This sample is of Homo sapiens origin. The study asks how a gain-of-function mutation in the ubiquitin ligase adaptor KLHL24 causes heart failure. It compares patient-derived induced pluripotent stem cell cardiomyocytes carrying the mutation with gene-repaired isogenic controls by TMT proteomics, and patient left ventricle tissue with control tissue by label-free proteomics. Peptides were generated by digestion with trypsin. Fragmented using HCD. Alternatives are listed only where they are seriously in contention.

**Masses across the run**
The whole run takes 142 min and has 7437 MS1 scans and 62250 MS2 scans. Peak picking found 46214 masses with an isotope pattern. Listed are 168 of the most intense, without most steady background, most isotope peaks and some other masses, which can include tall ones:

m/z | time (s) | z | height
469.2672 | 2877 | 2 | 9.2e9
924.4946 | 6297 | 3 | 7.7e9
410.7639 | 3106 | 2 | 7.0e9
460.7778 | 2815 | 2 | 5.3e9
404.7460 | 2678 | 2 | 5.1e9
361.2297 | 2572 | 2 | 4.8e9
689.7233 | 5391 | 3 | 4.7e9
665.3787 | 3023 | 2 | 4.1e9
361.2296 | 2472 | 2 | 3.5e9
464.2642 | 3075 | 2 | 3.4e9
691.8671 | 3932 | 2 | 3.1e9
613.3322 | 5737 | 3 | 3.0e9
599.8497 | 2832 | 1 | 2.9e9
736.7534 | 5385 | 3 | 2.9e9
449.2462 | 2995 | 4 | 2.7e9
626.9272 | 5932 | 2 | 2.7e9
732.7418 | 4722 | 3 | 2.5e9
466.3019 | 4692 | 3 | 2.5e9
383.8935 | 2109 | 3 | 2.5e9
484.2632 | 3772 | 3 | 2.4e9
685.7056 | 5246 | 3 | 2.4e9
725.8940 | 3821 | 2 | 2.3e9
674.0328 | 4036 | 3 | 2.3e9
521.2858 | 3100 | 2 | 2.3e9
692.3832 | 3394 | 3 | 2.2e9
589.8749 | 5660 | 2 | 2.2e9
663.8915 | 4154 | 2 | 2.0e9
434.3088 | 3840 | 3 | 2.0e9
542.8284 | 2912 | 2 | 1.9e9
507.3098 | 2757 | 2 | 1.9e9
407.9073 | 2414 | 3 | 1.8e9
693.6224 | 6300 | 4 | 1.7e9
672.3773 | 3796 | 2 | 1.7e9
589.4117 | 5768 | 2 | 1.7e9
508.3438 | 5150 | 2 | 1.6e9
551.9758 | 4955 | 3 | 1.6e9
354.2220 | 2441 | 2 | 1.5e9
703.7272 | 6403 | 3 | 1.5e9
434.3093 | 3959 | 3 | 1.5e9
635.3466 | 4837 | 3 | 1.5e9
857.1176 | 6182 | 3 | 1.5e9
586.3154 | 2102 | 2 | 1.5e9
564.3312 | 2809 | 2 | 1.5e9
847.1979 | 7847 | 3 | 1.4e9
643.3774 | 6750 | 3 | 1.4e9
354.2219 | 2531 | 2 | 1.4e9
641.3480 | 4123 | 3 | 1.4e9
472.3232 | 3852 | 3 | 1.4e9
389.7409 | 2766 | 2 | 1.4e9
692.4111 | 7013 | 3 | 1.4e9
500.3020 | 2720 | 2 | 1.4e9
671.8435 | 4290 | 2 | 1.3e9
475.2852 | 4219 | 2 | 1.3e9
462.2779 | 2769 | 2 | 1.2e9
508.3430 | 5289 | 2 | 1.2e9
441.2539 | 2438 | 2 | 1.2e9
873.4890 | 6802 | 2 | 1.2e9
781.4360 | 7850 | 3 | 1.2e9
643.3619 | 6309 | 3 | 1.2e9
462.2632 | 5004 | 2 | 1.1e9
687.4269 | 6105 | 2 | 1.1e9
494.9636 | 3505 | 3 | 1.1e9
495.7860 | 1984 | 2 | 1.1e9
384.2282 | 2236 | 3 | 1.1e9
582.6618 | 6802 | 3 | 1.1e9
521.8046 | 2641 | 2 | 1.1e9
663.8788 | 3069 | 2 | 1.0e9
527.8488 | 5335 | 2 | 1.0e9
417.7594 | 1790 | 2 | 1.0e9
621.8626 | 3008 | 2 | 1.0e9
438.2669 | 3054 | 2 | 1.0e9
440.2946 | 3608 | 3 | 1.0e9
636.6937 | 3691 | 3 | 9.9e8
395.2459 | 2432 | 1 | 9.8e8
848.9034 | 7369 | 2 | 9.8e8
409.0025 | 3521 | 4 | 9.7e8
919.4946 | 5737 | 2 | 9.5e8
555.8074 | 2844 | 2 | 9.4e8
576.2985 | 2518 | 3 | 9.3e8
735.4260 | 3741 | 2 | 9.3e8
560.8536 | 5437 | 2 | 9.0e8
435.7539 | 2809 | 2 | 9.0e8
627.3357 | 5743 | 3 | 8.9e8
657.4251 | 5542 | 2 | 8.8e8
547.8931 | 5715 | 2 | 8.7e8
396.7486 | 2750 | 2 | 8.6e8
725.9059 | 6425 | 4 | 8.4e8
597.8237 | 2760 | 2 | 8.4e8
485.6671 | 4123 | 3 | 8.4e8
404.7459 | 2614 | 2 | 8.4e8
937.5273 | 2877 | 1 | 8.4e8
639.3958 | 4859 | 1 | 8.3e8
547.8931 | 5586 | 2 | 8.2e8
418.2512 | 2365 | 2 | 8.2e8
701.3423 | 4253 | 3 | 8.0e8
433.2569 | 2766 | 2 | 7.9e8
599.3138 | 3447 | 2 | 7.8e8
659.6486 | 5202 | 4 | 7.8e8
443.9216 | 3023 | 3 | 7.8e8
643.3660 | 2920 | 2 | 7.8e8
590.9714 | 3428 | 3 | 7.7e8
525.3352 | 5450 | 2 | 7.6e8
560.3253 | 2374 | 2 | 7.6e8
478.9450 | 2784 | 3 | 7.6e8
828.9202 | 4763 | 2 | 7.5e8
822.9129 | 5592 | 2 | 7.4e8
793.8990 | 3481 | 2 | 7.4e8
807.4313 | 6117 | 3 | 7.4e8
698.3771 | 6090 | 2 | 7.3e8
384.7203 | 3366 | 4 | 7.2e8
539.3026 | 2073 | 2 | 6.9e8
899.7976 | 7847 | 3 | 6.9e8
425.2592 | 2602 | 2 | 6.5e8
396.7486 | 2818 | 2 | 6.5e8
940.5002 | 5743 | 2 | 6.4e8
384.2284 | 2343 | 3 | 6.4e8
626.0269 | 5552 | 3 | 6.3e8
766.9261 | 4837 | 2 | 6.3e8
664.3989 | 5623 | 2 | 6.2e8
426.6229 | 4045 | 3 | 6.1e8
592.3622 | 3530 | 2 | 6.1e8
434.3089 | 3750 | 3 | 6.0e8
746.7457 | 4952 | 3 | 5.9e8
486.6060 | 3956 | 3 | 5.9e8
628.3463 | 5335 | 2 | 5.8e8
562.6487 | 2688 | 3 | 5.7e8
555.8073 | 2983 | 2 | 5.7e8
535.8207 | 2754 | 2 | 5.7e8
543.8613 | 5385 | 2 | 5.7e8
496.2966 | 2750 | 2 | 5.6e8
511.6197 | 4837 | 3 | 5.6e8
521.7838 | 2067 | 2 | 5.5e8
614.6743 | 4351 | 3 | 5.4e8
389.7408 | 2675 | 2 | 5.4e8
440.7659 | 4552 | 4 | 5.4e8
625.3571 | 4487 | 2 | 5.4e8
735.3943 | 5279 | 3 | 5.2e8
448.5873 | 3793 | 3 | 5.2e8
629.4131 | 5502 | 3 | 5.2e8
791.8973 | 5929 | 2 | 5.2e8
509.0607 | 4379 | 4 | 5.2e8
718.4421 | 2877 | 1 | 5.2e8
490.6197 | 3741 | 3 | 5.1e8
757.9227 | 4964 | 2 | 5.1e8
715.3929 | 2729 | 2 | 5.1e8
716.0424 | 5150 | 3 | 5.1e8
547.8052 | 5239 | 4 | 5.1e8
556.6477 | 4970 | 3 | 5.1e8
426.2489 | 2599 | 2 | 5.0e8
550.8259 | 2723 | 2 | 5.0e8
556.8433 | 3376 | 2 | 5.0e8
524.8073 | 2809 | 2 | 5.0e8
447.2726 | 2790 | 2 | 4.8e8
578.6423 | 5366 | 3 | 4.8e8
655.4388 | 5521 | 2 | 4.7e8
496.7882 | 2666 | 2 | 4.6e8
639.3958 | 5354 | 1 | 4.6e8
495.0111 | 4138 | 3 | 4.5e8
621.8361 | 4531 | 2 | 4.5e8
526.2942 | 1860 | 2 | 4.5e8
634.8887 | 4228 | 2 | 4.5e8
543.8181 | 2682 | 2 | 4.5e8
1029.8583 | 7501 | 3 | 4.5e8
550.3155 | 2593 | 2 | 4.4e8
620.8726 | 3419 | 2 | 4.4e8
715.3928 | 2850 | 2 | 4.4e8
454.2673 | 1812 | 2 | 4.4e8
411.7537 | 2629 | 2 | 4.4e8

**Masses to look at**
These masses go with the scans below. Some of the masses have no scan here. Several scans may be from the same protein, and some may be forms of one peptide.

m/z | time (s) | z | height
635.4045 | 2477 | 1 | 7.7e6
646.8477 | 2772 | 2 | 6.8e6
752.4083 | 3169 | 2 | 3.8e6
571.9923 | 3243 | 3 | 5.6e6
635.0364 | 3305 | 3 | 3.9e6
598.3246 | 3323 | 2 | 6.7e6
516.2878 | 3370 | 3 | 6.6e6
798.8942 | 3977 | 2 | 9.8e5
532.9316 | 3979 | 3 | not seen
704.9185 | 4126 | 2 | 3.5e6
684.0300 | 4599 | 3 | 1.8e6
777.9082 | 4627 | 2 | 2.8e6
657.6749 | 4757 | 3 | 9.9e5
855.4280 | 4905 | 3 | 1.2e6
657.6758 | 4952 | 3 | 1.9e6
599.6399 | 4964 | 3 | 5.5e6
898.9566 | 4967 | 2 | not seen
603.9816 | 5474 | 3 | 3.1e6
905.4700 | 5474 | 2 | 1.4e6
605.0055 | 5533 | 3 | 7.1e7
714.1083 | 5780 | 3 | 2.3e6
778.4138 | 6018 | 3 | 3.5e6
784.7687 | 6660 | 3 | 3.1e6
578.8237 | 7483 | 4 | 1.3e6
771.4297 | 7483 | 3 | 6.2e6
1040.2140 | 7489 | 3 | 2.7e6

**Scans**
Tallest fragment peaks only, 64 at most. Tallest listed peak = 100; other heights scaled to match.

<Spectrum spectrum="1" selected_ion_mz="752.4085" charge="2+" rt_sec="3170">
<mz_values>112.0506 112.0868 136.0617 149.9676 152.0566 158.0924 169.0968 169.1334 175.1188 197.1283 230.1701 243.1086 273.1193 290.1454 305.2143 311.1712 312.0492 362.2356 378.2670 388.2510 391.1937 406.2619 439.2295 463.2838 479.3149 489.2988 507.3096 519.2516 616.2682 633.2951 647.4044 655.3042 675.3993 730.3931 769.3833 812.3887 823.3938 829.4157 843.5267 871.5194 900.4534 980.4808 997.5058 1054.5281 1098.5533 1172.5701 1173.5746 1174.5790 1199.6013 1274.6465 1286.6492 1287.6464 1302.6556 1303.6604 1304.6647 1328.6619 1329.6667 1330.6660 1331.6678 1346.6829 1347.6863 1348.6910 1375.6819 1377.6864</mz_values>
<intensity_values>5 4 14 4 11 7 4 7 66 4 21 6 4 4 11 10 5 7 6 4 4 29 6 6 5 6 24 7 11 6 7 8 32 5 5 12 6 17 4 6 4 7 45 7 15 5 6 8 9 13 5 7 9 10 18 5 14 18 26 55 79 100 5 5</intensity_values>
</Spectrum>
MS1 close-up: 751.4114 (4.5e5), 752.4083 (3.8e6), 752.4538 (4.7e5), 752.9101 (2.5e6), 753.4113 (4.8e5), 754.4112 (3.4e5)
Candidate peptides: {"[TMTpro]-TTPAPVNQTDR": "99%"}
Source protein: Neuron navigator 1 (NAV1, Q8NEY1)
Labelled peaks: y1 (175.1188) | y2 (290.1454) | y3 (391.1937) | y4 (519.2516) | y5 (633.2951) | y7 (829.4157) | y8 (900.4534) | y9 (997.5058) | y10 (1098.5533) | b1 (406.2619) | b2 (507.3096) | b4 (675.3993) | b6 (871.5194) | y1-NH3 (158.0924) | y2-NH3 (273.1193) | y5-NH3 (616.2682) | y7-NH3 (812.3887) | y9-NH3 (980.4808) | b2-H2O (489.2988) | a1 (378.2670) | a2 (479.3149) | a4 (647.4044) | a6 (843.5267) | internal PVN (311.1712) | internal PVNQ (439.2295) | internal PVNQTD (655.3042) | imm R-NH3 (112.0868) | whole tag (305.2143)

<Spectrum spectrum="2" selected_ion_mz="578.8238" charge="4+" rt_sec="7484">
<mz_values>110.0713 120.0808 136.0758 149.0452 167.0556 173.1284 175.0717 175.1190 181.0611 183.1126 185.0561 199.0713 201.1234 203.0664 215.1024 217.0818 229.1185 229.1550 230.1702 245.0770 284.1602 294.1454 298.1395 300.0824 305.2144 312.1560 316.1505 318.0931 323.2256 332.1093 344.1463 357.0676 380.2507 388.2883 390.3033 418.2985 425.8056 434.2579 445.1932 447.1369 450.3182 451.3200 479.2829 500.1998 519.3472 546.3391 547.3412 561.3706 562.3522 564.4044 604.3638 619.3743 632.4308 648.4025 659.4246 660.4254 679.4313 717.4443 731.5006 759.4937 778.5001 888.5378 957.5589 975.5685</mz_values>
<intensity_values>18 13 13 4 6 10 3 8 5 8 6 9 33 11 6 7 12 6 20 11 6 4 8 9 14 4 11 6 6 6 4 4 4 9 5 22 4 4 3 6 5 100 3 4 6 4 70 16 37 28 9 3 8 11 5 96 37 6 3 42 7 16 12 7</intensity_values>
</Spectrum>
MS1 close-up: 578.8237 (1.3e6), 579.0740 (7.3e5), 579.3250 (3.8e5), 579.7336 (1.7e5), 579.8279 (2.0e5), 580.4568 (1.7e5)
Candidate peptides: {"[TMTpro]-LELVESLDSDEVDLK[TMTpro]": "99%"}
Source protein: Neuron navigator 1 (NAV1, Q8NEY1)
Labelled peaks: y1 (451.3200) | y2 (564.4044) | y3 (679.4313) | y4 (778.5001) | b1 (418.2985) | b2 (547.3412) | b3 (660.4254) | b4 (759.4937) | b5 (888.5378) | b6 (975.5685) | b6-H2O (957.5589) | a1 (390.3033) | a2 (519.3472) | a3 (632.4308) | a4 (731.5006) | internal SL-CO (173.1284) | internal DS-CO (175.0717) | internal SL-H2O (183.1126) | internal DS-H2O (185.0561) | internal ES-H2O (199.0713) | internal SL (201.1234) | internal DS (203.0664) | internal VD (215.1024) | internal ES (217.0818) | internal VE (229.1185) | internal DE (245.0770) | internal VES-H2O (298.1395) | internal DSD-H2O (300.0824) | internal VES (316.1505) | internal DSD (318.0931) | internal SDE (332.1093) | internal DEV (344.1463) | internal ESLD (445.1932) | internal DSDE (447.1369) | whole tag (305.2144)

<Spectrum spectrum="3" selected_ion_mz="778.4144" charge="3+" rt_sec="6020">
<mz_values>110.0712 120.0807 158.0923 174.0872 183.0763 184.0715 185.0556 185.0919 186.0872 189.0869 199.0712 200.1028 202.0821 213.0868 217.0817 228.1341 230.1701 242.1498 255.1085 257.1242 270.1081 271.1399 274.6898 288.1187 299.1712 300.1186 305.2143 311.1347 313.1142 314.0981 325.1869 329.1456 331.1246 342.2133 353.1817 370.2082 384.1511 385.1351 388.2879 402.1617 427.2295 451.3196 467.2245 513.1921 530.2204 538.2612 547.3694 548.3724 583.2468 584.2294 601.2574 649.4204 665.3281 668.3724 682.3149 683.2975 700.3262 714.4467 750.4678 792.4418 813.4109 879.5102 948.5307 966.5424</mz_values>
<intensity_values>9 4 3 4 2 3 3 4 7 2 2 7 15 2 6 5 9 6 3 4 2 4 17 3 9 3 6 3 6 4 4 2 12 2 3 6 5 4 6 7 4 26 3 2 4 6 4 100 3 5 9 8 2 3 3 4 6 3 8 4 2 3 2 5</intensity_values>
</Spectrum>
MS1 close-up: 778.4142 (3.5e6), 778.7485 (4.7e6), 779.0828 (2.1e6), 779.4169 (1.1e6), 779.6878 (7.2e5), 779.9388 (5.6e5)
Candidate peptides: {"NSEAQAVIQGALNASETTPK[TMTpro]": "99%"}
Source protein: Neuron navigator 1 (NAV1, Q8NEY1)
Labelled peaks: y1 (451.3196) | y2 (548.3724) | y2^2 (274.6898) | y3 (649.4204) | y4 (750.4678) | y5 (879.5102) | y6 (966.5424) | y10^2 (668.3724) | b2 (202.0821) | b3 (331.1246) | b4 (402.1617) | b5 (530.2204) | b6 (601.2574) | b7 (700.3262) | b8 (813.4109) | y6-H2O (948.5307) | b2-H2O (184.0715) | b2-NH3 (185.0556) | b3-H2O (313.1142) | b3-NH3 (314.0981) | b4-H2O (384.1511) | b4-NH3 (385.1351) | b5-NH3 (513.1921) | b6-H2O (583.2468) | b6-NH3 (584.2294) | b7-H2O (682.3149) | b7-NH3 (683.2975) | a2 (174.0872) | internal QG-CO (158.0923) | internal QG (186.0872) | internal SE-CO (189.0869) | internal SE-H2O (199.0712) | internal AQ (200.1028) | internal SE (217.0817) | internal LN (228.1341) | internal IQ (242.1498) | internal QGA (257.1242) | internal SEA-H2O (270.1081) | internal AQA (271.1399) | internal SEA (288.1187) | internal QAV (299.1712) | internal EAQ-H2O (311.1347) | internal EAQ (329.1456) | internal AQAV (370.2082) | whole tag (305.2143)

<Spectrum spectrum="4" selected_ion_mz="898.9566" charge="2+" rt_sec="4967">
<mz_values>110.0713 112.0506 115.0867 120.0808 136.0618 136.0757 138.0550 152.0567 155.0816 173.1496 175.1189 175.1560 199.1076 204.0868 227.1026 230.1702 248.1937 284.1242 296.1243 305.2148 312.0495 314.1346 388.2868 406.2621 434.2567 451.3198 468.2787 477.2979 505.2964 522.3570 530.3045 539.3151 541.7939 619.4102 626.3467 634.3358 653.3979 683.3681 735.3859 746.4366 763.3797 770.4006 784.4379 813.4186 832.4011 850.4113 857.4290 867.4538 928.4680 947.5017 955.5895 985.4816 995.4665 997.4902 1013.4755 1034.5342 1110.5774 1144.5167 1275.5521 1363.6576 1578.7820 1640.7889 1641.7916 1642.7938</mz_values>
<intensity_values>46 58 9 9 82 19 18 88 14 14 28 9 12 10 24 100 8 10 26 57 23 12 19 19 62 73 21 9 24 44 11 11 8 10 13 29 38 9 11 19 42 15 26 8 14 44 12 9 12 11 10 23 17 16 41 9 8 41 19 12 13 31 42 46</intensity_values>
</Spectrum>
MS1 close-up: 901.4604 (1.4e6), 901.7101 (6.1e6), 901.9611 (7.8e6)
Candidate peptides: {"[TMTpro]-EAEESYMMAK[TMTpro]": "99%"}
Source protein: Protein O-mannosyl-transferase TMTC3 (TMTC3, Q6ZXV5)
Labelled peaks: y1 (451.3198) | y2 (522.3570) | y3 (653.3979) | y4 (784.4379) | y5 (947.5017) | y6 (1034.5342) | y9 (1363.6576) | b1 (434.2567) | b2 (505.2964) | b3 (634.3358) | b4 (763.3797) | b5 (850.4113) | b6 (1013.4755) | b7 (1144.5167) | b8 (1275.5521) | b5-H2O (832.4011) | b6-H2O (995.4665) | a1 (406.2621) | a2 (477.2979) | a4 (735.3859) | a6 (985.4816) | imm Y (136.0757) | whole tag (305.2148)

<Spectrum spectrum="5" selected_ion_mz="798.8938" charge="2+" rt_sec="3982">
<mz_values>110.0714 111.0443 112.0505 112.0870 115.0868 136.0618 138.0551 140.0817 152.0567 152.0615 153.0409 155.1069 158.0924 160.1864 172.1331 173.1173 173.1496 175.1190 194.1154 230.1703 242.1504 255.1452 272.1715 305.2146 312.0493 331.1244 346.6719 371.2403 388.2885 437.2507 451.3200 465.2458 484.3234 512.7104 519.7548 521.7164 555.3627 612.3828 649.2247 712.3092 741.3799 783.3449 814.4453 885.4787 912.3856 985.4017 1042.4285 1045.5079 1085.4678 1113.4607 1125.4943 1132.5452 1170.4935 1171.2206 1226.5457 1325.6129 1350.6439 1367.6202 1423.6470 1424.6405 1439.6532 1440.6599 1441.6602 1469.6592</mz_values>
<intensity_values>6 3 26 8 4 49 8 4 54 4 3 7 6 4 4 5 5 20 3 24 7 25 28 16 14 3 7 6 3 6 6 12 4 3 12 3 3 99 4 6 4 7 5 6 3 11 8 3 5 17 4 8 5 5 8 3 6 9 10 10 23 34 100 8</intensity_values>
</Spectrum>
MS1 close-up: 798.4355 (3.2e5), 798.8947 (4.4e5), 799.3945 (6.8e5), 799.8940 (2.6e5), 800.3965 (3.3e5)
Candidate peptides: {"[TMTpro]-C[Carbamidomethyl]SC[Carbamidomethyl]ASDGALVPR": "99%"}
Source protein: Left-right determination factor 1 (LEFTY1, O75610) (or a close relative)
Labelled peaks: y1 (175.1190) | y2 (272.1715) | y3 (371.2403) | y4 (484.3234) | y5 (555.3627) | y6 (612.3828) | y8 (814.4453) | y9 (885.4787) | y10 (1045.5079) | y11 (1132.5452) | b1 (465.2458) | b3 (712.3092) | b4 (783.3449) | b6 (985.4017) | b7 (1042.4285) | b8 (1113.4607) | b9 (1226.5457) | b10 (1325.6129) | y1-NH3 (158.0924) | y2-NH3 (255.1452) | a1 (437.2507) | a8 (1085.4678) | internal GAL (242.1504) | internal ASDG (331.1244) | imm R-NH3 (112.0870) | whole tag (305.2146)

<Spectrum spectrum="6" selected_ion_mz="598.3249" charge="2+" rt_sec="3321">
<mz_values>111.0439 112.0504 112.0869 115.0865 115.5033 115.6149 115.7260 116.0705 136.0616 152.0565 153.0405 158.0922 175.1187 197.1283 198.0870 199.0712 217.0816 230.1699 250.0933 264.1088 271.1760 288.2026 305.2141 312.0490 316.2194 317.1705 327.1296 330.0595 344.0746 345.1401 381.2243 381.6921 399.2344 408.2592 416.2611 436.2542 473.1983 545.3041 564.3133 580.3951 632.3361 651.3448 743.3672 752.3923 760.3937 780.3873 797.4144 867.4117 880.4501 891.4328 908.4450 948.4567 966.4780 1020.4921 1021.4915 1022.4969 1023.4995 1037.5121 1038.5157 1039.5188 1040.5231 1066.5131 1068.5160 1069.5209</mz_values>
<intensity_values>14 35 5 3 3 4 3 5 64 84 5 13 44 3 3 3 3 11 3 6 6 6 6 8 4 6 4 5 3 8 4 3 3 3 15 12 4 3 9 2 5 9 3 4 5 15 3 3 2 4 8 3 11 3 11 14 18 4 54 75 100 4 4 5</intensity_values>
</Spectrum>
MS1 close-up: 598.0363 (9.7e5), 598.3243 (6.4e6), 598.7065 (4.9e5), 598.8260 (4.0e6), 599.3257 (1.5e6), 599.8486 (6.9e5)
Candidate peptides: {"[TMTpro]-MQSEQIR": "99%"}
Source protein: Neuron navigator 1 (NAV1, Q8NEY1)
Labelled peaks: y1 (175.1187) | y2 (288.2026) | y3 (416.2611) | y4 (545.3041) | y5 (632.3361) | y6 (760.3937) | b1 (436.2542) | b2 (564.3133) | b3 (651.3448) | b4 (780.3873) | b5 (908.4450) | y1-NH3 (158.0922) | y2-NH3 (271.1760) | y3-NH3 (399.2344) | y6-NH3 (743.3672) | a1 (408.2592) | a4 (752.3923) | a5 (880.4501) | internal QSE-H2O (327.1296) | internal QSE (345.1401) | internal QSEQ (473.1983) | imm R-NH3 (112.0869) | whole tag (305.2141)

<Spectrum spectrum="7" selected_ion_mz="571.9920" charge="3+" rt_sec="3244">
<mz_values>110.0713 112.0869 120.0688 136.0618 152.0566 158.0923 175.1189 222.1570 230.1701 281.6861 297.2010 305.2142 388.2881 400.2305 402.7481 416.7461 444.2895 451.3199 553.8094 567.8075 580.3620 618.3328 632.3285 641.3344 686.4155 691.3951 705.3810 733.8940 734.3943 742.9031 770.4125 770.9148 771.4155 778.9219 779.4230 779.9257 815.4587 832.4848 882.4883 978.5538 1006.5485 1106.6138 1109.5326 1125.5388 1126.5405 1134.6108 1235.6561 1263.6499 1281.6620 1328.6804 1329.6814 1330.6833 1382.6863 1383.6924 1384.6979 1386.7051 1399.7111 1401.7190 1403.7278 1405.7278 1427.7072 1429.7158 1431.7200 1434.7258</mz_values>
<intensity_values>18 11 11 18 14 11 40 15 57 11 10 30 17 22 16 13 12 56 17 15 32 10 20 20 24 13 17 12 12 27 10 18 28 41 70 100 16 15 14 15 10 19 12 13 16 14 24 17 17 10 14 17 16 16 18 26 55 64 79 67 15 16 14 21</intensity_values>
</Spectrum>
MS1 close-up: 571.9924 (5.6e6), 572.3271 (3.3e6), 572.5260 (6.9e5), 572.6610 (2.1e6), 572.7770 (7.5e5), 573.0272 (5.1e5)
Candidate peptides: {"[TMTpro]-RELESSQEK[TMTpro]": "99%"}
Source protein: Neuron navigator 1 (NAV1, Q8NEY1)
Labelled peaks: y1 (451.3199) | y2 (580.3620) | y5 (882.4883) | b4 (832.4848) | b4^2 (416.7461) | b6 (1006.5485) | b7 (1134.6108) | b7^2 (567.8075) | b8 (1263.6499) | b8^2 (632.3285) | y3-NH3 (691.3951) | y7-H2O^2 (553.8094) | b3-NH3 (686.4155) | b4-NH3 (815.4587) | a6 (978.5538) | a7 (1106.6138) | a8 (1235.6561) | imm R-NH3 (112.0869) | whole tag (305.2142)

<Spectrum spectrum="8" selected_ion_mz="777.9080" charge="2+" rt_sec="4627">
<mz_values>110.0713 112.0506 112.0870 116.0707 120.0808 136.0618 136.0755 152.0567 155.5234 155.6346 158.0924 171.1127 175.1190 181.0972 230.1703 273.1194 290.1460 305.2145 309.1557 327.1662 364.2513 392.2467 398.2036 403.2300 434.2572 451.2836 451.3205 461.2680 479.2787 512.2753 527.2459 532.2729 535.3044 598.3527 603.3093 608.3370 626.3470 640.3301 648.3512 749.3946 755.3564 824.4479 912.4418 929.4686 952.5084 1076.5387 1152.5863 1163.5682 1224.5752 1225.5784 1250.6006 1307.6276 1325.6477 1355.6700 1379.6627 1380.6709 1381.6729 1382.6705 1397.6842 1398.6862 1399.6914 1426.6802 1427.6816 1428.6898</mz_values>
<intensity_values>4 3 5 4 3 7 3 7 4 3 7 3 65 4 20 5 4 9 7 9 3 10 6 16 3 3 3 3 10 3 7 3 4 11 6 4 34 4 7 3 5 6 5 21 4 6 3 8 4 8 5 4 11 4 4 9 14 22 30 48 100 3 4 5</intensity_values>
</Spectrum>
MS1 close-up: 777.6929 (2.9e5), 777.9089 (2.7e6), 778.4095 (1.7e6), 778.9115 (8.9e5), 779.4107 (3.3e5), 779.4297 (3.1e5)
Candidate peptides: {"[TMTpro]-SSFPTQAELDR": "99%"}
Source protein: Zinc fingers and homeoboxes protein 2 (ZHX2, Q9Y6X8)
Labelled peaks: y1 (175.1190) | y2 (290.1460) | y3 (403.2300) | y4 (532.2729) | y5 (603.3093) | y8 (929.4686) | y9 (1076.5387) | y10 (1163.5682) | b1 (392.2467) | b2 (479.2787) | b3 (626.3470) | b5 (824.4479) | b6 (952.5084) | b8 (1152.5863) | y1-NH3 (158.0924) | y2-NH3 (273.1194) | y8-NH3 (912.4418) | b2-H2O (461.2680) | b3-H2O (608.3370) | a1 (364.2513) | a2 (451.2836) | a3 (598.3527) | internal PTQ-H2O (309.1557) | internal PTQ (327.1662) | internal PTQA (398.2036) | internal PTQAE (527.2459) | internal PTQAEL (640.3301) | imm R-NH3 (112.0870) | imm F (120.0808) | whole tag (305.2145)

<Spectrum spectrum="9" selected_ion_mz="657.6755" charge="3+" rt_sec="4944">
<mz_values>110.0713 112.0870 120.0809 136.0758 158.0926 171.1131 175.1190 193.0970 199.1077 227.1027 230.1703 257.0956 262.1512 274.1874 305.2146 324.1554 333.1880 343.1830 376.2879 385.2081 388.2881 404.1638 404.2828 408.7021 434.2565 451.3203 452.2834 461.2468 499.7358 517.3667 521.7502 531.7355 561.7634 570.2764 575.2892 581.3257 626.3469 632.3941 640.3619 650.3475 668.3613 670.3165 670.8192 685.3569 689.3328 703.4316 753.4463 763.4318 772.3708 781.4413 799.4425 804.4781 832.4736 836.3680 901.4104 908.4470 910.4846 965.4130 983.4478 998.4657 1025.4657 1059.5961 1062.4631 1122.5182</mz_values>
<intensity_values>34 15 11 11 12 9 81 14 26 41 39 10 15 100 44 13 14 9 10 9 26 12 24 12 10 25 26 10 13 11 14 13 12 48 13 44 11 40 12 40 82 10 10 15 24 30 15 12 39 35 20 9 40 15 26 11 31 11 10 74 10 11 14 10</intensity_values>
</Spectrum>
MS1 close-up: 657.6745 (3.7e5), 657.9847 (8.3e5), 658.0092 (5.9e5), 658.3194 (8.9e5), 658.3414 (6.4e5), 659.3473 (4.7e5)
Candidate peptides: {"[TMTpro]-VLDAEPPEMPPC[Carbamidomethyl]RR": "99%"}
Source protein: Neuron navigator 1 (NAV1, Q8NEY1)
Labelled peaks: y1 (175.1190) | y5 (685.3569) | y5^2 (343.1830) | y6^2 (408.7021) | y8^2 (521.7502) | y9^2 (570.2764) | y11^2 (670.3165) | b1 (404.2828) | b2 (517.3667) | b3 (632.3941) | b4 (703.4316) | b5 (832.4736) | y1-NH3 (158.0926) | y8-NH3 (1025.4657) | y9-NH3 (1122.5182) | y9-NH3^2 (561.7634) | a1 (376.2879) | a5 (804.4781) | internal EPP (324.1554) | imm R-NH3 (112.0870) | whole tag (305.2146) | y11^2 iso1 (670.8192)
Apparently also in the isolation window: [TMTpro]-FESLEPEM[Oxidation]NNQASR/3 at m/z 657.98, with y2 (262.1512) | y3 (333.1880) | y4 (461.2468) | y5 (575.2892) | b2 (581.3257) | b3 (668.3613) | y6 (689.3328) | b4 (781.4413) | y7 (836.3680) | b5 (910.4846) | y8 (965.4130) | y9 (1062.4631)

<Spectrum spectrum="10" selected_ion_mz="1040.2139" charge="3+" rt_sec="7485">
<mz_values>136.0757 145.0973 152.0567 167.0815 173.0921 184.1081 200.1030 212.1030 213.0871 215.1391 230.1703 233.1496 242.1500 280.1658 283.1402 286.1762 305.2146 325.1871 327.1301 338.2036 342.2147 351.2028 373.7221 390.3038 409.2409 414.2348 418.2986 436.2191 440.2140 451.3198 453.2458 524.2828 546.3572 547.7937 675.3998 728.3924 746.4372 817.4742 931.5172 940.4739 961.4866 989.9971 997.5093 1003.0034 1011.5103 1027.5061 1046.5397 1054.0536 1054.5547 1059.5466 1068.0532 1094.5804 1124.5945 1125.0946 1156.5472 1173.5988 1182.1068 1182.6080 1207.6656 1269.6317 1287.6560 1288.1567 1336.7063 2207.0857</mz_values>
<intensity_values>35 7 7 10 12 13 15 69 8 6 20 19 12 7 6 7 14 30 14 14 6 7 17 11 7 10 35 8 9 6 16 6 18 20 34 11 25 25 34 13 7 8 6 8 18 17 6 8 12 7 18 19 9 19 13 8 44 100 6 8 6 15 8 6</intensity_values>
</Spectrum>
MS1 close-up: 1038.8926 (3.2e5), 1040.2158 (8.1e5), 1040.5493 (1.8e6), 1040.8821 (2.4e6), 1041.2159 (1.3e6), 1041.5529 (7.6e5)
Candidate peptides: {"[TMTpro]-LQEAANYIESPDRETILDPNLQATL": "99%"}
Source protein: Neuron navigator 1 (NAV1, Q8NEY1)
Labelled peaks: y2 (233.1496) | b1 (418.2986) | b2 (546.3572) | b3 (675.3998) | b4 (746.4372) | b5 (817.4742) | b6 (931.5172) | b7 (1094.5804) | b8 (1207.6656) | b9 (1336.7063) | b15^2 (1011.5103) | b16^2 (1068.0532) | b17^2 (1124.5945) | b18^2 (1182.1068) | b20^2 (1287.6560) | y2-H2O (215.1391) | y3-H2O (286.1762) | y4-H2O (414.2348) | b15-NH3^2 (1003.0034) | b16-NH3^2 (1059.5466) | b18-NH3^2 (1173.5988) | a1 (390.3038) | internal AT-CO (145.0973) | internal AT (173.0921) | internal PN-CO (184.1081) | internal QA (200.1030) | internal PN (212.1030) | internal PD (213.0871) | internal LQ (242.1500) | internal PNL (325.1871) | internal DPN (327.1301) | internal LDPN (440.2140) | internal PNLQ (453.2458) | internal PNLQA (524.2828) | imm Y (136.0757) | whole tag (305.2146) | b17^2 iso1 (1125.0946) | b18^2 iso1 (1182.6080) | b20^2 iso1 (1288.1567)

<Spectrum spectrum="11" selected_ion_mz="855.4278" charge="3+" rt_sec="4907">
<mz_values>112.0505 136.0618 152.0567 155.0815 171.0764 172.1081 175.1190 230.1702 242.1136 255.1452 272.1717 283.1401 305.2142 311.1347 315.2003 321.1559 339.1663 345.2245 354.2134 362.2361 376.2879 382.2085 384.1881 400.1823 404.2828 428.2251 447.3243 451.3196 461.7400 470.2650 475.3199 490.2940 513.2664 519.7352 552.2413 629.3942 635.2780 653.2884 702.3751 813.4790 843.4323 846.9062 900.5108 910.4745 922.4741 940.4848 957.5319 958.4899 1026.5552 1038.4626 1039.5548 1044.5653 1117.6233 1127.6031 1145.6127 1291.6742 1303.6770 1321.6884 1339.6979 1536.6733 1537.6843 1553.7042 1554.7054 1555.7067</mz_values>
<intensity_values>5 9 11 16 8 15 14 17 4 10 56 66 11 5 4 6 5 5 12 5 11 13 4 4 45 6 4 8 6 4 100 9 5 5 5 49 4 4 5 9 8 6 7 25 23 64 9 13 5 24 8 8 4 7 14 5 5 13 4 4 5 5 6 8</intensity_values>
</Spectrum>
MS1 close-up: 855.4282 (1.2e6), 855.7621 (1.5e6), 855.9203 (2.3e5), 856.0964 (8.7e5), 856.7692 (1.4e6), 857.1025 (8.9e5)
Candidate peptides: {"[TMTpro]-VAPGPSSGSTPGQVPGSSALSS[Phospho]PR": "75%", "[TMTpro]-VAPGPSSGSTPGQVPGSSALS[Phospho]SPR": "15%", "[TMTpro]-VAPGPSSGSTPGQVPGSS[Phospho]ALSSPR": "5%"}
The site of the modification is ambiguous.
Source protein: Neuron navigator 1 (NAV1, Q8NEY1)
Labelled peaks (first sequence): y1 (175.1190) | y2 (272.1717) | y10 (1038.4626) | y10^2 (519.7352) | b1 (404.2828) | b2 (475.3199) | b4 (629.3942) | b6 (813.4790) | b7 (900.5108) | b8 (957.5319) | b9 (1044.5653) | b10 (1145.6127) | y2-NH3 (255.1452) | y4-H3PO4 (428.2251) | y9-H3PO4 (843.4323) | y10-H3PO4 (940.4848) | y11-H3PO4 (1039.5548) | y14-H3PO4 (1321.6884) | b9-H2O (1026.5552) | b10-H2O (1127.6031) | a1 (376.2879) | a2 (447.3243) | a10 (1117.6233) | internal PG (155.0815) | internal GPS (242.1136) | internal PGQ (283.1401) | internal PGPS (339.1663) | internal PGQV (382.2085) | internal TPGQ (384.1881) | internal PGSSA (400.1823) | internal PGSSAL (513.2664) | whole tag (305.2142)

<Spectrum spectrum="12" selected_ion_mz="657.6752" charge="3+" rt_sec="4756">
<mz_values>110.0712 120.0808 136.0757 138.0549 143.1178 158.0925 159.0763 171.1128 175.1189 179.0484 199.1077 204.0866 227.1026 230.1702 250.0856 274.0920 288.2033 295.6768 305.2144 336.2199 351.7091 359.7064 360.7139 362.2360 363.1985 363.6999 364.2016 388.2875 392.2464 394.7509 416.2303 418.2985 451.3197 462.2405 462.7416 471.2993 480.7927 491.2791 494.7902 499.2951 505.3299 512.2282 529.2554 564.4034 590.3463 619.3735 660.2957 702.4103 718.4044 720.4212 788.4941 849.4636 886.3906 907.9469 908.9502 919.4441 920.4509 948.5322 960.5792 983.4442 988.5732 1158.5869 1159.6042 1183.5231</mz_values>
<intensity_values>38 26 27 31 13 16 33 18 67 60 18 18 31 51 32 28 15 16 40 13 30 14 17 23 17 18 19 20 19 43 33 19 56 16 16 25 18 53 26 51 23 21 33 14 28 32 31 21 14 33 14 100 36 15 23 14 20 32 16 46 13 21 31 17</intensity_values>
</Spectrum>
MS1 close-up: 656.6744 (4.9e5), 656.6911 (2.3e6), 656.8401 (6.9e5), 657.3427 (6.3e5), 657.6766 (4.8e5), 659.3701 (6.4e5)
Candidate peptides: {"[TMTpro]-RVLDAEPPEMPPC[Carbamidomethyl]R": "90%"}
Source protein: Neuron navigator 1 (NAV1, Q8NEY1)
Labelled peaks: y1 (175.1189) | y4 (529.2554) | y5 (660.2957) | y7 (886.3906) | y8 (983.4442) | y10 (1183.5231) | b4 (788.4941) | b4^2 (394.7509) | b6 (988.5732) | b6^2 (494.7902) | y1-NH3 (158.0925) | y4-NH3 (512.2282) | a6 (960.5792) | whole tag (305.2144)

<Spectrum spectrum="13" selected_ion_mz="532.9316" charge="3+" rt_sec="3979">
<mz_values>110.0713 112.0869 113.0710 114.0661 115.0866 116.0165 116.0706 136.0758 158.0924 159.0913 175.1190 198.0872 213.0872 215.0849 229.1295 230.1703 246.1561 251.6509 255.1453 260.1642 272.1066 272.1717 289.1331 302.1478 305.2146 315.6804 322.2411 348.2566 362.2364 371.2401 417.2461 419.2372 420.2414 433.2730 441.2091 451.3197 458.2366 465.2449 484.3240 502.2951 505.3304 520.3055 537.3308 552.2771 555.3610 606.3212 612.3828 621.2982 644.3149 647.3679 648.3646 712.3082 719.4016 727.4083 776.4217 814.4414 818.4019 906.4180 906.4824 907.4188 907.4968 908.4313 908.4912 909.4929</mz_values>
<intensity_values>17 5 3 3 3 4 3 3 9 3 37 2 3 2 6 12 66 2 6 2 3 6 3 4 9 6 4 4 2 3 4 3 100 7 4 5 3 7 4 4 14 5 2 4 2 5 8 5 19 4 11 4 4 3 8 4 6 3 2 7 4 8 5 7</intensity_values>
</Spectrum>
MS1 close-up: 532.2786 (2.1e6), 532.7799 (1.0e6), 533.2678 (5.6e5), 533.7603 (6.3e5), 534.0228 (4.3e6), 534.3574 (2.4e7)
Same neutral mass as scan 5, at another charge and at about the same time. Shared peaks include that scan's b3, y1, y2, y3, y4, y5, y6 and y8.
Candidate peptides: {"[TMTpro]-C[Carbamidomethyl]SC[Carbamidomethyl]ASDGALVPR": "99%"}
Source protein: Left-right determination factor 1 (LEFTY1, O75610) (or a close relative)
Labelled peaks: y1 (175.1190) | y2 (272.1717) | y3 (371.2401) | y4 (484.3240) | y5 (555.3610) | y6 (612.3828) | y7 (727.4083) | y8 (814.4414) | b1 (465.2449) | b2 (552.2771) | b3 (712.3082) | y1-NH3 (158.0924) | y2-NH3 (255.1453) | imm R-NH3 (112.0869) | whole tag (305.2146)

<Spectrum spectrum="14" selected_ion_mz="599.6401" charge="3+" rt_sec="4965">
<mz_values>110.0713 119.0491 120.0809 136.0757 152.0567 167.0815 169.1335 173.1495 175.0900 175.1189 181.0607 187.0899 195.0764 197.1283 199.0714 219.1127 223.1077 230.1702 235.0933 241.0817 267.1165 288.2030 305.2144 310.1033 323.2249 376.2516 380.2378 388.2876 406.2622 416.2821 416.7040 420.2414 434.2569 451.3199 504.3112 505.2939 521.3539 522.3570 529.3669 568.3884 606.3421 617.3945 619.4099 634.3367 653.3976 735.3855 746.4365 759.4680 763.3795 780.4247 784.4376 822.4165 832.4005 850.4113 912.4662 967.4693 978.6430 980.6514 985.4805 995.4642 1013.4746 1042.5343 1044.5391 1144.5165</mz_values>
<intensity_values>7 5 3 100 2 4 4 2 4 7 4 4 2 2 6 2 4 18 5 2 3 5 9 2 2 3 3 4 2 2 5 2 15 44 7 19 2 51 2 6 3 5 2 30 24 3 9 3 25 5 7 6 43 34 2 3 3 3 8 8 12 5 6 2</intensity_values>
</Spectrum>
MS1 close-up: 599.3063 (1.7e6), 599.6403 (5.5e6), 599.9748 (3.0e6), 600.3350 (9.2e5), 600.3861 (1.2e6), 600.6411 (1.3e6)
Same neutral mass as scan 4, in a different charge state and at about the same time. The peaks in common include scan 4's b4, b5, b6, b7, y1, y2, y3 and y4.
Candidate peptides: {"[TMTpro]-EAEESYMMAK[TMTpro]": "99%"}
Source protein: Protein O-mannosyl-transferase TMTC3 (TMTC3, Q6ZXV5)
Labelled peaks: y1 (451.3199) | y2 (522.3570) | y3 (653.3976) | y4 (784.4376) | b1 (434.2569) | b2 (505.2939) | b3 (634.3367) | b4 (763.3795) | b5 (850.4113) | b6 (1013.4746) | b7 (1144.5165) | b5-H2O (832.4005) | b6-H2O (995.4642) | a1 (406.2622) | a3 (606.3421) | a4 (735.3855) | a5 (822.4165) | a6 (985.4805) | imm Y (136.0757) | whole tag (305.2144)

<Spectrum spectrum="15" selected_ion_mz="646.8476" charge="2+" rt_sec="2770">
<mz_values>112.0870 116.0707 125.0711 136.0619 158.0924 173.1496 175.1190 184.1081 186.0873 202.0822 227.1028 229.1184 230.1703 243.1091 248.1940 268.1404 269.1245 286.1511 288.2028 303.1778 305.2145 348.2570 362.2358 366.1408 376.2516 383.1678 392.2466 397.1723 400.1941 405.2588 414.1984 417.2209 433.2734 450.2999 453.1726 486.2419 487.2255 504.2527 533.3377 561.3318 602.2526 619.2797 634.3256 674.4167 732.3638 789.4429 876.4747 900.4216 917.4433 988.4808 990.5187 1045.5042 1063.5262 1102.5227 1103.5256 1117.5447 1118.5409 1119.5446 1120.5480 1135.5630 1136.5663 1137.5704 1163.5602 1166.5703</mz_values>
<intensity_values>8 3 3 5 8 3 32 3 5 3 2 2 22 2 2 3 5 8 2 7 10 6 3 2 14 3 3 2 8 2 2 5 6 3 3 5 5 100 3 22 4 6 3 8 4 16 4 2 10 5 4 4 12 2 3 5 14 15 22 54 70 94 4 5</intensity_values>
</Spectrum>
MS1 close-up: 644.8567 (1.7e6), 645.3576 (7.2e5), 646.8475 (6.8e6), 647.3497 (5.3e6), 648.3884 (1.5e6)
Candidate peptides: {"[TMTpro]-AGQLDSNQR": "99%"}
Source protein: Neuron navigator 1 (NAV1, Q8NEY1)
Labelled peaks: y1 (175.1190) | y2 (303.1778) | y3 (417.2209) | y4 (504.2527) | y5 (619.2797) | y6 (732.3638) | y8 (917.4433) | b1 (376.2516) | b2 (433.2734) | b3 (561.3318) | b4 (674.4167) | b5 (789.4429) | b6 (876.4747) | b7 (990.5187) | y1-NH3 (158.0924) | y2-NH3 (286.1511) | y3-NH3 (400.1941) | y4-H2O (486.2419) | y4-NH3 (487.2255) | y5-NH3 (602.2526) | y8-NH3 (900.4216) | a1 (348.2570) | a3 (533.3377) | internal GQ (186.0873) | internal SN (202.0822) | internal LD (229.1184) | internal NQ (243.1091) | internal GQLD (414.1984) | imm R-NH3 (112.0870) | whole tag (305.2145)

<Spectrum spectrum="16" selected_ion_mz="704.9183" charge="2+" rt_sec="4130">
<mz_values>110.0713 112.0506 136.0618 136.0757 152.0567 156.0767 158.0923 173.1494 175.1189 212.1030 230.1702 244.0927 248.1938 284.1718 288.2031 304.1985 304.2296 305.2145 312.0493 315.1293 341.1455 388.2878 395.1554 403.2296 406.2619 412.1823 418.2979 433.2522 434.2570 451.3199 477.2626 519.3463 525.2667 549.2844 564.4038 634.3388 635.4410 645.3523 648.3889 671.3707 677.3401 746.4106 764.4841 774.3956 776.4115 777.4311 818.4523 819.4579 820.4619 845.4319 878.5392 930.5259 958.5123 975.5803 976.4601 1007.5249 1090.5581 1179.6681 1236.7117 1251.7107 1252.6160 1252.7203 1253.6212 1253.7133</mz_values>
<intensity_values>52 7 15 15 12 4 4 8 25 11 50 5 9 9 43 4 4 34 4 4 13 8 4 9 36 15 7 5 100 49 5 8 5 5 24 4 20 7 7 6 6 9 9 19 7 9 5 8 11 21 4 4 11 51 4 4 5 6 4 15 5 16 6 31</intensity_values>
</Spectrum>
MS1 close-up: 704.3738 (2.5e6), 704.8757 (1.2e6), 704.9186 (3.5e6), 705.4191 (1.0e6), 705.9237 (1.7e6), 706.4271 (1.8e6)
Candidate peptides: {"[TMTpro]-EPNEALK[TMTpro]": "99%"}
Source protein: Protein O-mannosyl-transferase TMTC3 (TMTC3, Q6ZXV5)
Labelled peaks: y1 (451.3199) | y2 (564.4038) | y3 (635.4410) | y4 (764.4841) | y6 (975.5803) | b1 (434.2570) | b3 (645.3523) | b4 (774.3956) | b5 (845.4319) | b6 (958.5123) | a1 (406.2619) | a6 (930.5259) | internal NEA (315.1293) | internal PNE (341.1455) | internal PNEA (412.1823) | internal PNEAL (525.2667) | whole tag (305.2145)

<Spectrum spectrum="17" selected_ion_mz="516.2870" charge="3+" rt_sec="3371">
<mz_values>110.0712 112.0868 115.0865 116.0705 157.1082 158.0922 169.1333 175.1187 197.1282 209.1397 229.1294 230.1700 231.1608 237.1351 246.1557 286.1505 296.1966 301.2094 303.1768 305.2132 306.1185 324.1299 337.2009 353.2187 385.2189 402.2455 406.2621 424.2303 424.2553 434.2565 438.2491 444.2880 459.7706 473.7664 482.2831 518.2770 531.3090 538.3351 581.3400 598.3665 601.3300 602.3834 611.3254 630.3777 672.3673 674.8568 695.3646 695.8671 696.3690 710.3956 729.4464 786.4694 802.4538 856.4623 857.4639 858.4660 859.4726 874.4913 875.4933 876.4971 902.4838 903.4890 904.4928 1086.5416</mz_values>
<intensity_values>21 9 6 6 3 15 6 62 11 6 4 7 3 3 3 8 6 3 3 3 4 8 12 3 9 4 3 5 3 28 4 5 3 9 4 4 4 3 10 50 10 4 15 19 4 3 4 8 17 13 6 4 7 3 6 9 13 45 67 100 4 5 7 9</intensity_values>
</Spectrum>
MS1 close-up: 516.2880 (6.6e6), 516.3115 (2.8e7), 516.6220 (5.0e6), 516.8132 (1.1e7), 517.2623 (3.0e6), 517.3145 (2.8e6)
Candidate peptides: {"[TMTpro]-RPDTTAPLTDR": "98%"}
Source protein: Conserved oligomeric Golgi complex subunit 3 (COG3, Q96JB2)
Labelled peaks: y1 (175.1187) | y5 (601.3300) | y6 (672.3673) | y10 (1086.5416) | b1^2 (231.1608) | b3^2 (337.2009) | b5 (875.4933) | b5^2 (438.2491) | b6^2 (473.7664) | y1-H2O (157.1082) | y1-NH3 (158.0922) | b5-NH3 (858.4660) | imm R-NH3 (112.0868) | whole tag (305.2132)
Apparently also in the isolation window: [TMTpro]-EPVVGAR/2 at m/z 516.31, with y2 (246.1557) | y3 (303.1768) | y4 (402.2455) | b2 (531.3090) | y6 (598.3665) | b3 (630.3777) | b4 (729.4464) | b5 (786.4694)

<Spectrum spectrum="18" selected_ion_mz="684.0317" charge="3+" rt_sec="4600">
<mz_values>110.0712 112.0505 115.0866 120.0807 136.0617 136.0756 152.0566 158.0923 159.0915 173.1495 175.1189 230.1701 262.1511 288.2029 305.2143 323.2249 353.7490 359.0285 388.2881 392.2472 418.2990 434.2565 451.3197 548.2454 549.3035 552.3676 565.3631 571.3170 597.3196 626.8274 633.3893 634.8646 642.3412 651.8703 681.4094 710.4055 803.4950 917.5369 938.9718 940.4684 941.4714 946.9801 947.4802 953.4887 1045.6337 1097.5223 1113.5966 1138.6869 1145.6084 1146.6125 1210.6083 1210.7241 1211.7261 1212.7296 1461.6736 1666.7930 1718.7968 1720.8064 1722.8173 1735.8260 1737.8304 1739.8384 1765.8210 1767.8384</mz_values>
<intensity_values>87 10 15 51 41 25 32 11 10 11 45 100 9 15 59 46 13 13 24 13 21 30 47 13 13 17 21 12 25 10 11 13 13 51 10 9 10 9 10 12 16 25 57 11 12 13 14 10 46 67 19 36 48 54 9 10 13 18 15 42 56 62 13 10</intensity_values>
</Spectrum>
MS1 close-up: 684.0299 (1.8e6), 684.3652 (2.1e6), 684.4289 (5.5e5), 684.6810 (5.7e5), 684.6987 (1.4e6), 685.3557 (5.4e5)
Candidate peptides: {"[TMTpro]-EYLQDRMEETK[TMTpro]": "90%"}
Source protein: Protein FAM210A (FAM210A, Q96ND0)
Labelled peaks: y1 (451.3197) | y2 (552.3676) | y3 (681.4094) | y6^2 (549.3035) | b1 (434.2565) | b2 (597.3196) | b3 (710.4055) | b5 (953.4887) | imm Y (136.0756) | whole tag (305.2143)

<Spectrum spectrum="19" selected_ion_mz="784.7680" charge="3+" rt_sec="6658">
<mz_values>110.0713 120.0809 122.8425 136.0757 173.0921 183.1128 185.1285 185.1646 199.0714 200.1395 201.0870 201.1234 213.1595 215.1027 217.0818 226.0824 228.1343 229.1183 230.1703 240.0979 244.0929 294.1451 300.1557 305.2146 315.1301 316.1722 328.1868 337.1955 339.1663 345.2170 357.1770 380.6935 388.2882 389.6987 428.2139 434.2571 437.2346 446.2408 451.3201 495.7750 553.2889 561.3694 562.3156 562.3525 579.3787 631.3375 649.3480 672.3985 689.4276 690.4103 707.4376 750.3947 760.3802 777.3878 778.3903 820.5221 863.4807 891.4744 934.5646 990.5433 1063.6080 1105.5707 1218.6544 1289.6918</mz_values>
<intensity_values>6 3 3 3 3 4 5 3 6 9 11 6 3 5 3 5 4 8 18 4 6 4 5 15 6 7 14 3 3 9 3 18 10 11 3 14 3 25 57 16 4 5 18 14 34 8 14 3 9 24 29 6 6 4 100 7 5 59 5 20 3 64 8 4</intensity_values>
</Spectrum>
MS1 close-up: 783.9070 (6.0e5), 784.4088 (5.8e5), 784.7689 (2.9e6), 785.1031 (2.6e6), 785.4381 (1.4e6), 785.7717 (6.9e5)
Candidate peptides: {"[TMTpro]-EQSELVDLAENIQQK[TMTpro]": "99%"}
Source protein: Conserved oligomeric Golgi complex subunit 3 (COG3, Q96JB2)
Labelled peaks: y1 (451.3201) | y2 (579.3787) | y3 (707.4376) | y4 (820.5221) | y5 (934.5646) | y6 (1063.6080) | b1 (434.2571) | b2 (562.3156) | b3 (649.3480) | b4 (778.3903) | b5 (891.4744) | b6 (990.5433) | b7 (1105.5707) | b8 (1218.6544) | b9 (1289.6918) | y2-H2O (561.3694) | y2-NH3 (562.3525) | y3-H2O (689.4276) | y3-NH3 (690.4103) | b3-H2O (631.3375) | b4-H2O (760.3802) | a4 (750.3947) | a5 (863.4807) | internal AE-CO (173.0921) | internal LA (185.1285) | internal LV-CO (185.1646) | internal SE-H2O (199.0714) | internal NI-CO (200.1395) | internal AE (201.0870) | internal DL-CO (201.1234) | internal LV (213.1595) | internal VD (215.1027) | internal SE (217.0818) | internal EN-H2O (226.0824) | internal NI (228.1343) | internal DL (229.1183) | internal EN (244.0929) | internal DLA (300.1557) | internal AEN (315.1301) | internal LVD (328.1868) | internal ENI-H2O (339.1663) | internal ENI (357.1770) | internal LAEN (428.2139) | whole tag (305.2146)

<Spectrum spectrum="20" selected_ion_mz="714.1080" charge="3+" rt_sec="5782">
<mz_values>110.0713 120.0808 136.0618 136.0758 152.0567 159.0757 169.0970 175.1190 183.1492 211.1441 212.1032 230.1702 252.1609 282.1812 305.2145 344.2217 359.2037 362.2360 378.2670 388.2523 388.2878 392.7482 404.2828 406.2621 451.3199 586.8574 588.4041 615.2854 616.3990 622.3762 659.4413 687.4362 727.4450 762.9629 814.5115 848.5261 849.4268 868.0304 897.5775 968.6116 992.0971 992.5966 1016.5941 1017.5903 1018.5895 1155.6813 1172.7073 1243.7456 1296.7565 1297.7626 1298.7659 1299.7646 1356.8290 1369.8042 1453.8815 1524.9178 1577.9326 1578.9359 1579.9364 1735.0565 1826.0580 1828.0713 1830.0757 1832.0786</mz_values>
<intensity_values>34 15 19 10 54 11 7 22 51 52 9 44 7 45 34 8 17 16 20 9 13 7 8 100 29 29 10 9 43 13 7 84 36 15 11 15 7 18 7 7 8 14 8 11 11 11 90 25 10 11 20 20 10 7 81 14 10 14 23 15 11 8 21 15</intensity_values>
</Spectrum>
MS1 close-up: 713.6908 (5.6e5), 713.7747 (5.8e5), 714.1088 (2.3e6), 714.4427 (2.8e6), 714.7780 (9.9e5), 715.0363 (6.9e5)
Candidate peptides: {"[TMTpro]-TPLAPLAPNLGK[TMTpro]PSR": "99%"}
Source protein: Neuron navigator 1 (NAV1, Q8NEY1)
Labelled peaks: y1 (175.1190) | y3 (359.2037) | y5 (848.5261) | y8 (1172.7073) | y8^2 (586.8574) | y9 (1243.7456) | y9^2 (622.3762) | y10 (1356.8290) | y11 (1453.8815) | y11^2 (727.4450) | y12 (1524.9178) | y12^2 (762.9629) | y14 (1735.0565) | y14^2 (868.0304) | b1 (406.2621) | b3 (616.3990) | b4 (687.4362) | b6 (897.5775) | b7 (968.6116) | y8-NH3 (1155.6813) | a1 (378.2670) | a3 (588.4041) | a4 (659.4413) | internal AP (169.0970) | internal PL-CO (183.1492) | internal PL (211.1441) | internal PN (212.1032) | internal PLA (282.1812) | internal PNLGK[TMTpro] (814.5115) | whole tag (305.2145)

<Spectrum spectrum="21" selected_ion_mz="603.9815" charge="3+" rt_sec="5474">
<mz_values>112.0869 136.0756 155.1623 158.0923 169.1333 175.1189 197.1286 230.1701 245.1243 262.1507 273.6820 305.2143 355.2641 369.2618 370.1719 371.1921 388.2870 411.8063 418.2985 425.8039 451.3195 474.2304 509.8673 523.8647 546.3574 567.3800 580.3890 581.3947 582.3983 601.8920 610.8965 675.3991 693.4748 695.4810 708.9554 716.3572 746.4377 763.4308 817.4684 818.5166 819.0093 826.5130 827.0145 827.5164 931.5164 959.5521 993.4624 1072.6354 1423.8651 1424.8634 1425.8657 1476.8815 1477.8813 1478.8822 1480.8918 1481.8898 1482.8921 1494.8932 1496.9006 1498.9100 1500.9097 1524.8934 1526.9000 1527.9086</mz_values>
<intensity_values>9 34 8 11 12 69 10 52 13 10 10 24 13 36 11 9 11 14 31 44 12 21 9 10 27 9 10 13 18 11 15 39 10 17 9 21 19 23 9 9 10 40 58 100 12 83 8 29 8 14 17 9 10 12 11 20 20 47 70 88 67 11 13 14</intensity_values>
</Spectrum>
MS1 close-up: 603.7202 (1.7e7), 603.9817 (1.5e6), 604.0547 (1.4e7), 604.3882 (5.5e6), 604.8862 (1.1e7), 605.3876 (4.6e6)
Compared with scan 10, the neutral mass is about 1308.70 Da lighter. The peaks in common include that scan's b1, b2, b3, b4, b5 and b6.
Candidate peptides: {"[TMTpro]-LQEAANYIESPDR": "99%"}
Source protein: Neuron navigator 1 (NAV1, Q8NEY1)
Labelled peaks: y1 (175.1189) | y4 (474.2304) | y6 (716.3572) | y8 (993.4624) | b1 (418.2985) | b2 (546.3574) | b3 (675.3991) | b4 (746.4377) | b5 (817.4684) | b6 (931.5164) | y1-NH3 (158.0923) | y3-NH3 (370.1719) | imm R-NH3 (112.0869) | imm Y (136.0756) | whole tag (305.2143)

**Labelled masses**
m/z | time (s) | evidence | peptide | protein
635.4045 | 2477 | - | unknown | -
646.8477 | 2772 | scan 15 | [TMTpro]-AGQLDSNQR | NAV1
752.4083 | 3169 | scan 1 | [TMTpro]-TTPAPVNQTDR | NAV1
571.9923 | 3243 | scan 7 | [TMTpro]-RELESSQEK[TMTpro] | NAV1
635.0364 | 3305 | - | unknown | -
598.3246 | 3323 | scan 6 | [TMTpro]-MQSEQIR | NAV1
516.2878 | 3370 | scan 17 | [TMTpro]-RPDTTAPLTDR | COG3
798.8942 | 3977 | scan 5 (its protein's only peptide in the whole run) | [TMTpro]-C[Carbamidomethyl]SC[Carbamidomethyl]ASDGALVPR | LEFTY1 (or a close relative) (rests on one peptide)
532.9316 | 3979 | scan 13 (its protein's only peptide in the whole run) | [TMTpro]-C[Carbamidomethyl]SC[Carbamidomethyl]ASDGALVPR | LEFTY1 (or a close relative) (rests on one peptide)
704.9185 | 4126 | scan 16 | [TMTpro]-EPNEALK[TMTpro] | TMTC3
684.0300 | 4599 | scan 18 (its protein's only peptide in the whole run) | [TMTpro]-EYLQDRMEETK[TMTpro] | FAM210A (rests on one peptide)
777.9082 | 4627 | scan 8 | [TMTpro]-SSFPTQAELDR | ZHX2
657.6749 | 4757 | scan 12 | [TMTpro]-RVLDAEPPEMPPC[Carbamidomethyl]R | NAV1
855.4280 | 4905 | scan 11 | [TMTpro]-VAPGPSSGSTPGQVPGSSALSS[Phospho]PR (site uncertain) | NAV1
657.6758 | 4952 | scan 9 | [TMTpro]-VLDAEPPEMPPC[Carbamidomethyl]RR | NAV1
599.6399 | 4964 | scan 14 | [TMTpro]-EAEESYMMAK[TMTpro] | TMTC3
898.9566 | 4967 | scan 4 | [TMTpro]-EAEESYMMAK[TMTpro] | TMTC3
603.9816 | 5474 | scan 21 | [TMTpro]-LQEAANYIESPDR | NAV1
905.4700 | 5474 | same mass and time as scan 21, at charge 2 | [TMTpro]-LQEAANYIESPDR | NAV1
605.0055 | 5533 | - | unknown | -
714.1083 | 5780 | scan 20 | [TMTpro]-TPLAPLAPNLGK[TMTpro]PSR | NAV1
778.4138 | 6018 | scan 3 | NSEAQAVIQGALNASETTPK[TMTpro] | NAV1
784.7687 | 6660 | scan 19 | [TMTpro]-EQSELVDLAENIQQK[TMTpro] | COG3
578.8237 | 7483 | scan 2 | [TMTpro]-LELVESLDSDEVDLK[TMTpro] | NAV1
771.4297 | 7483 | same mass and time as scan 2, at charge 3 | [TMTpro]-LELVESLDSDEVDLK[TMTpro] | NAV1
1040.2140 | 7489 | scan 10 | [TMTpro]-LQEAANYIESPDRETILDPNLQATL | NAV1

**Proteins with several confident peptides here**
- Scans 1, 2, 3, 6, 7, 9, 10, 11, 12, 15, 20 and 21: 12 peptides of Neuron navigator 1 (NAV1, Q8NEY1). These scans cover residues 159-173, 372-386, 726-736, 930-938, 1078-1084, 1088-1096, 1153-1172, 1361-1384, 1496-1510 and 1853-1877 of its 1877 residues.
- Scans 4, 14 and 16: 2 peptides of Protein O-mannosyl-transferase TMTC3 (TMTC3, Q6ZXV5). These scans cover residues 498-507 and 612-618 of its 915 residues.
- Scans 17 and 19: 2 peptides of Conserved oligomeric Golgi complex subunit 3 (COG3, Q96JB2). These scans cover residues 28-38 and 182-196 of its 828 residues.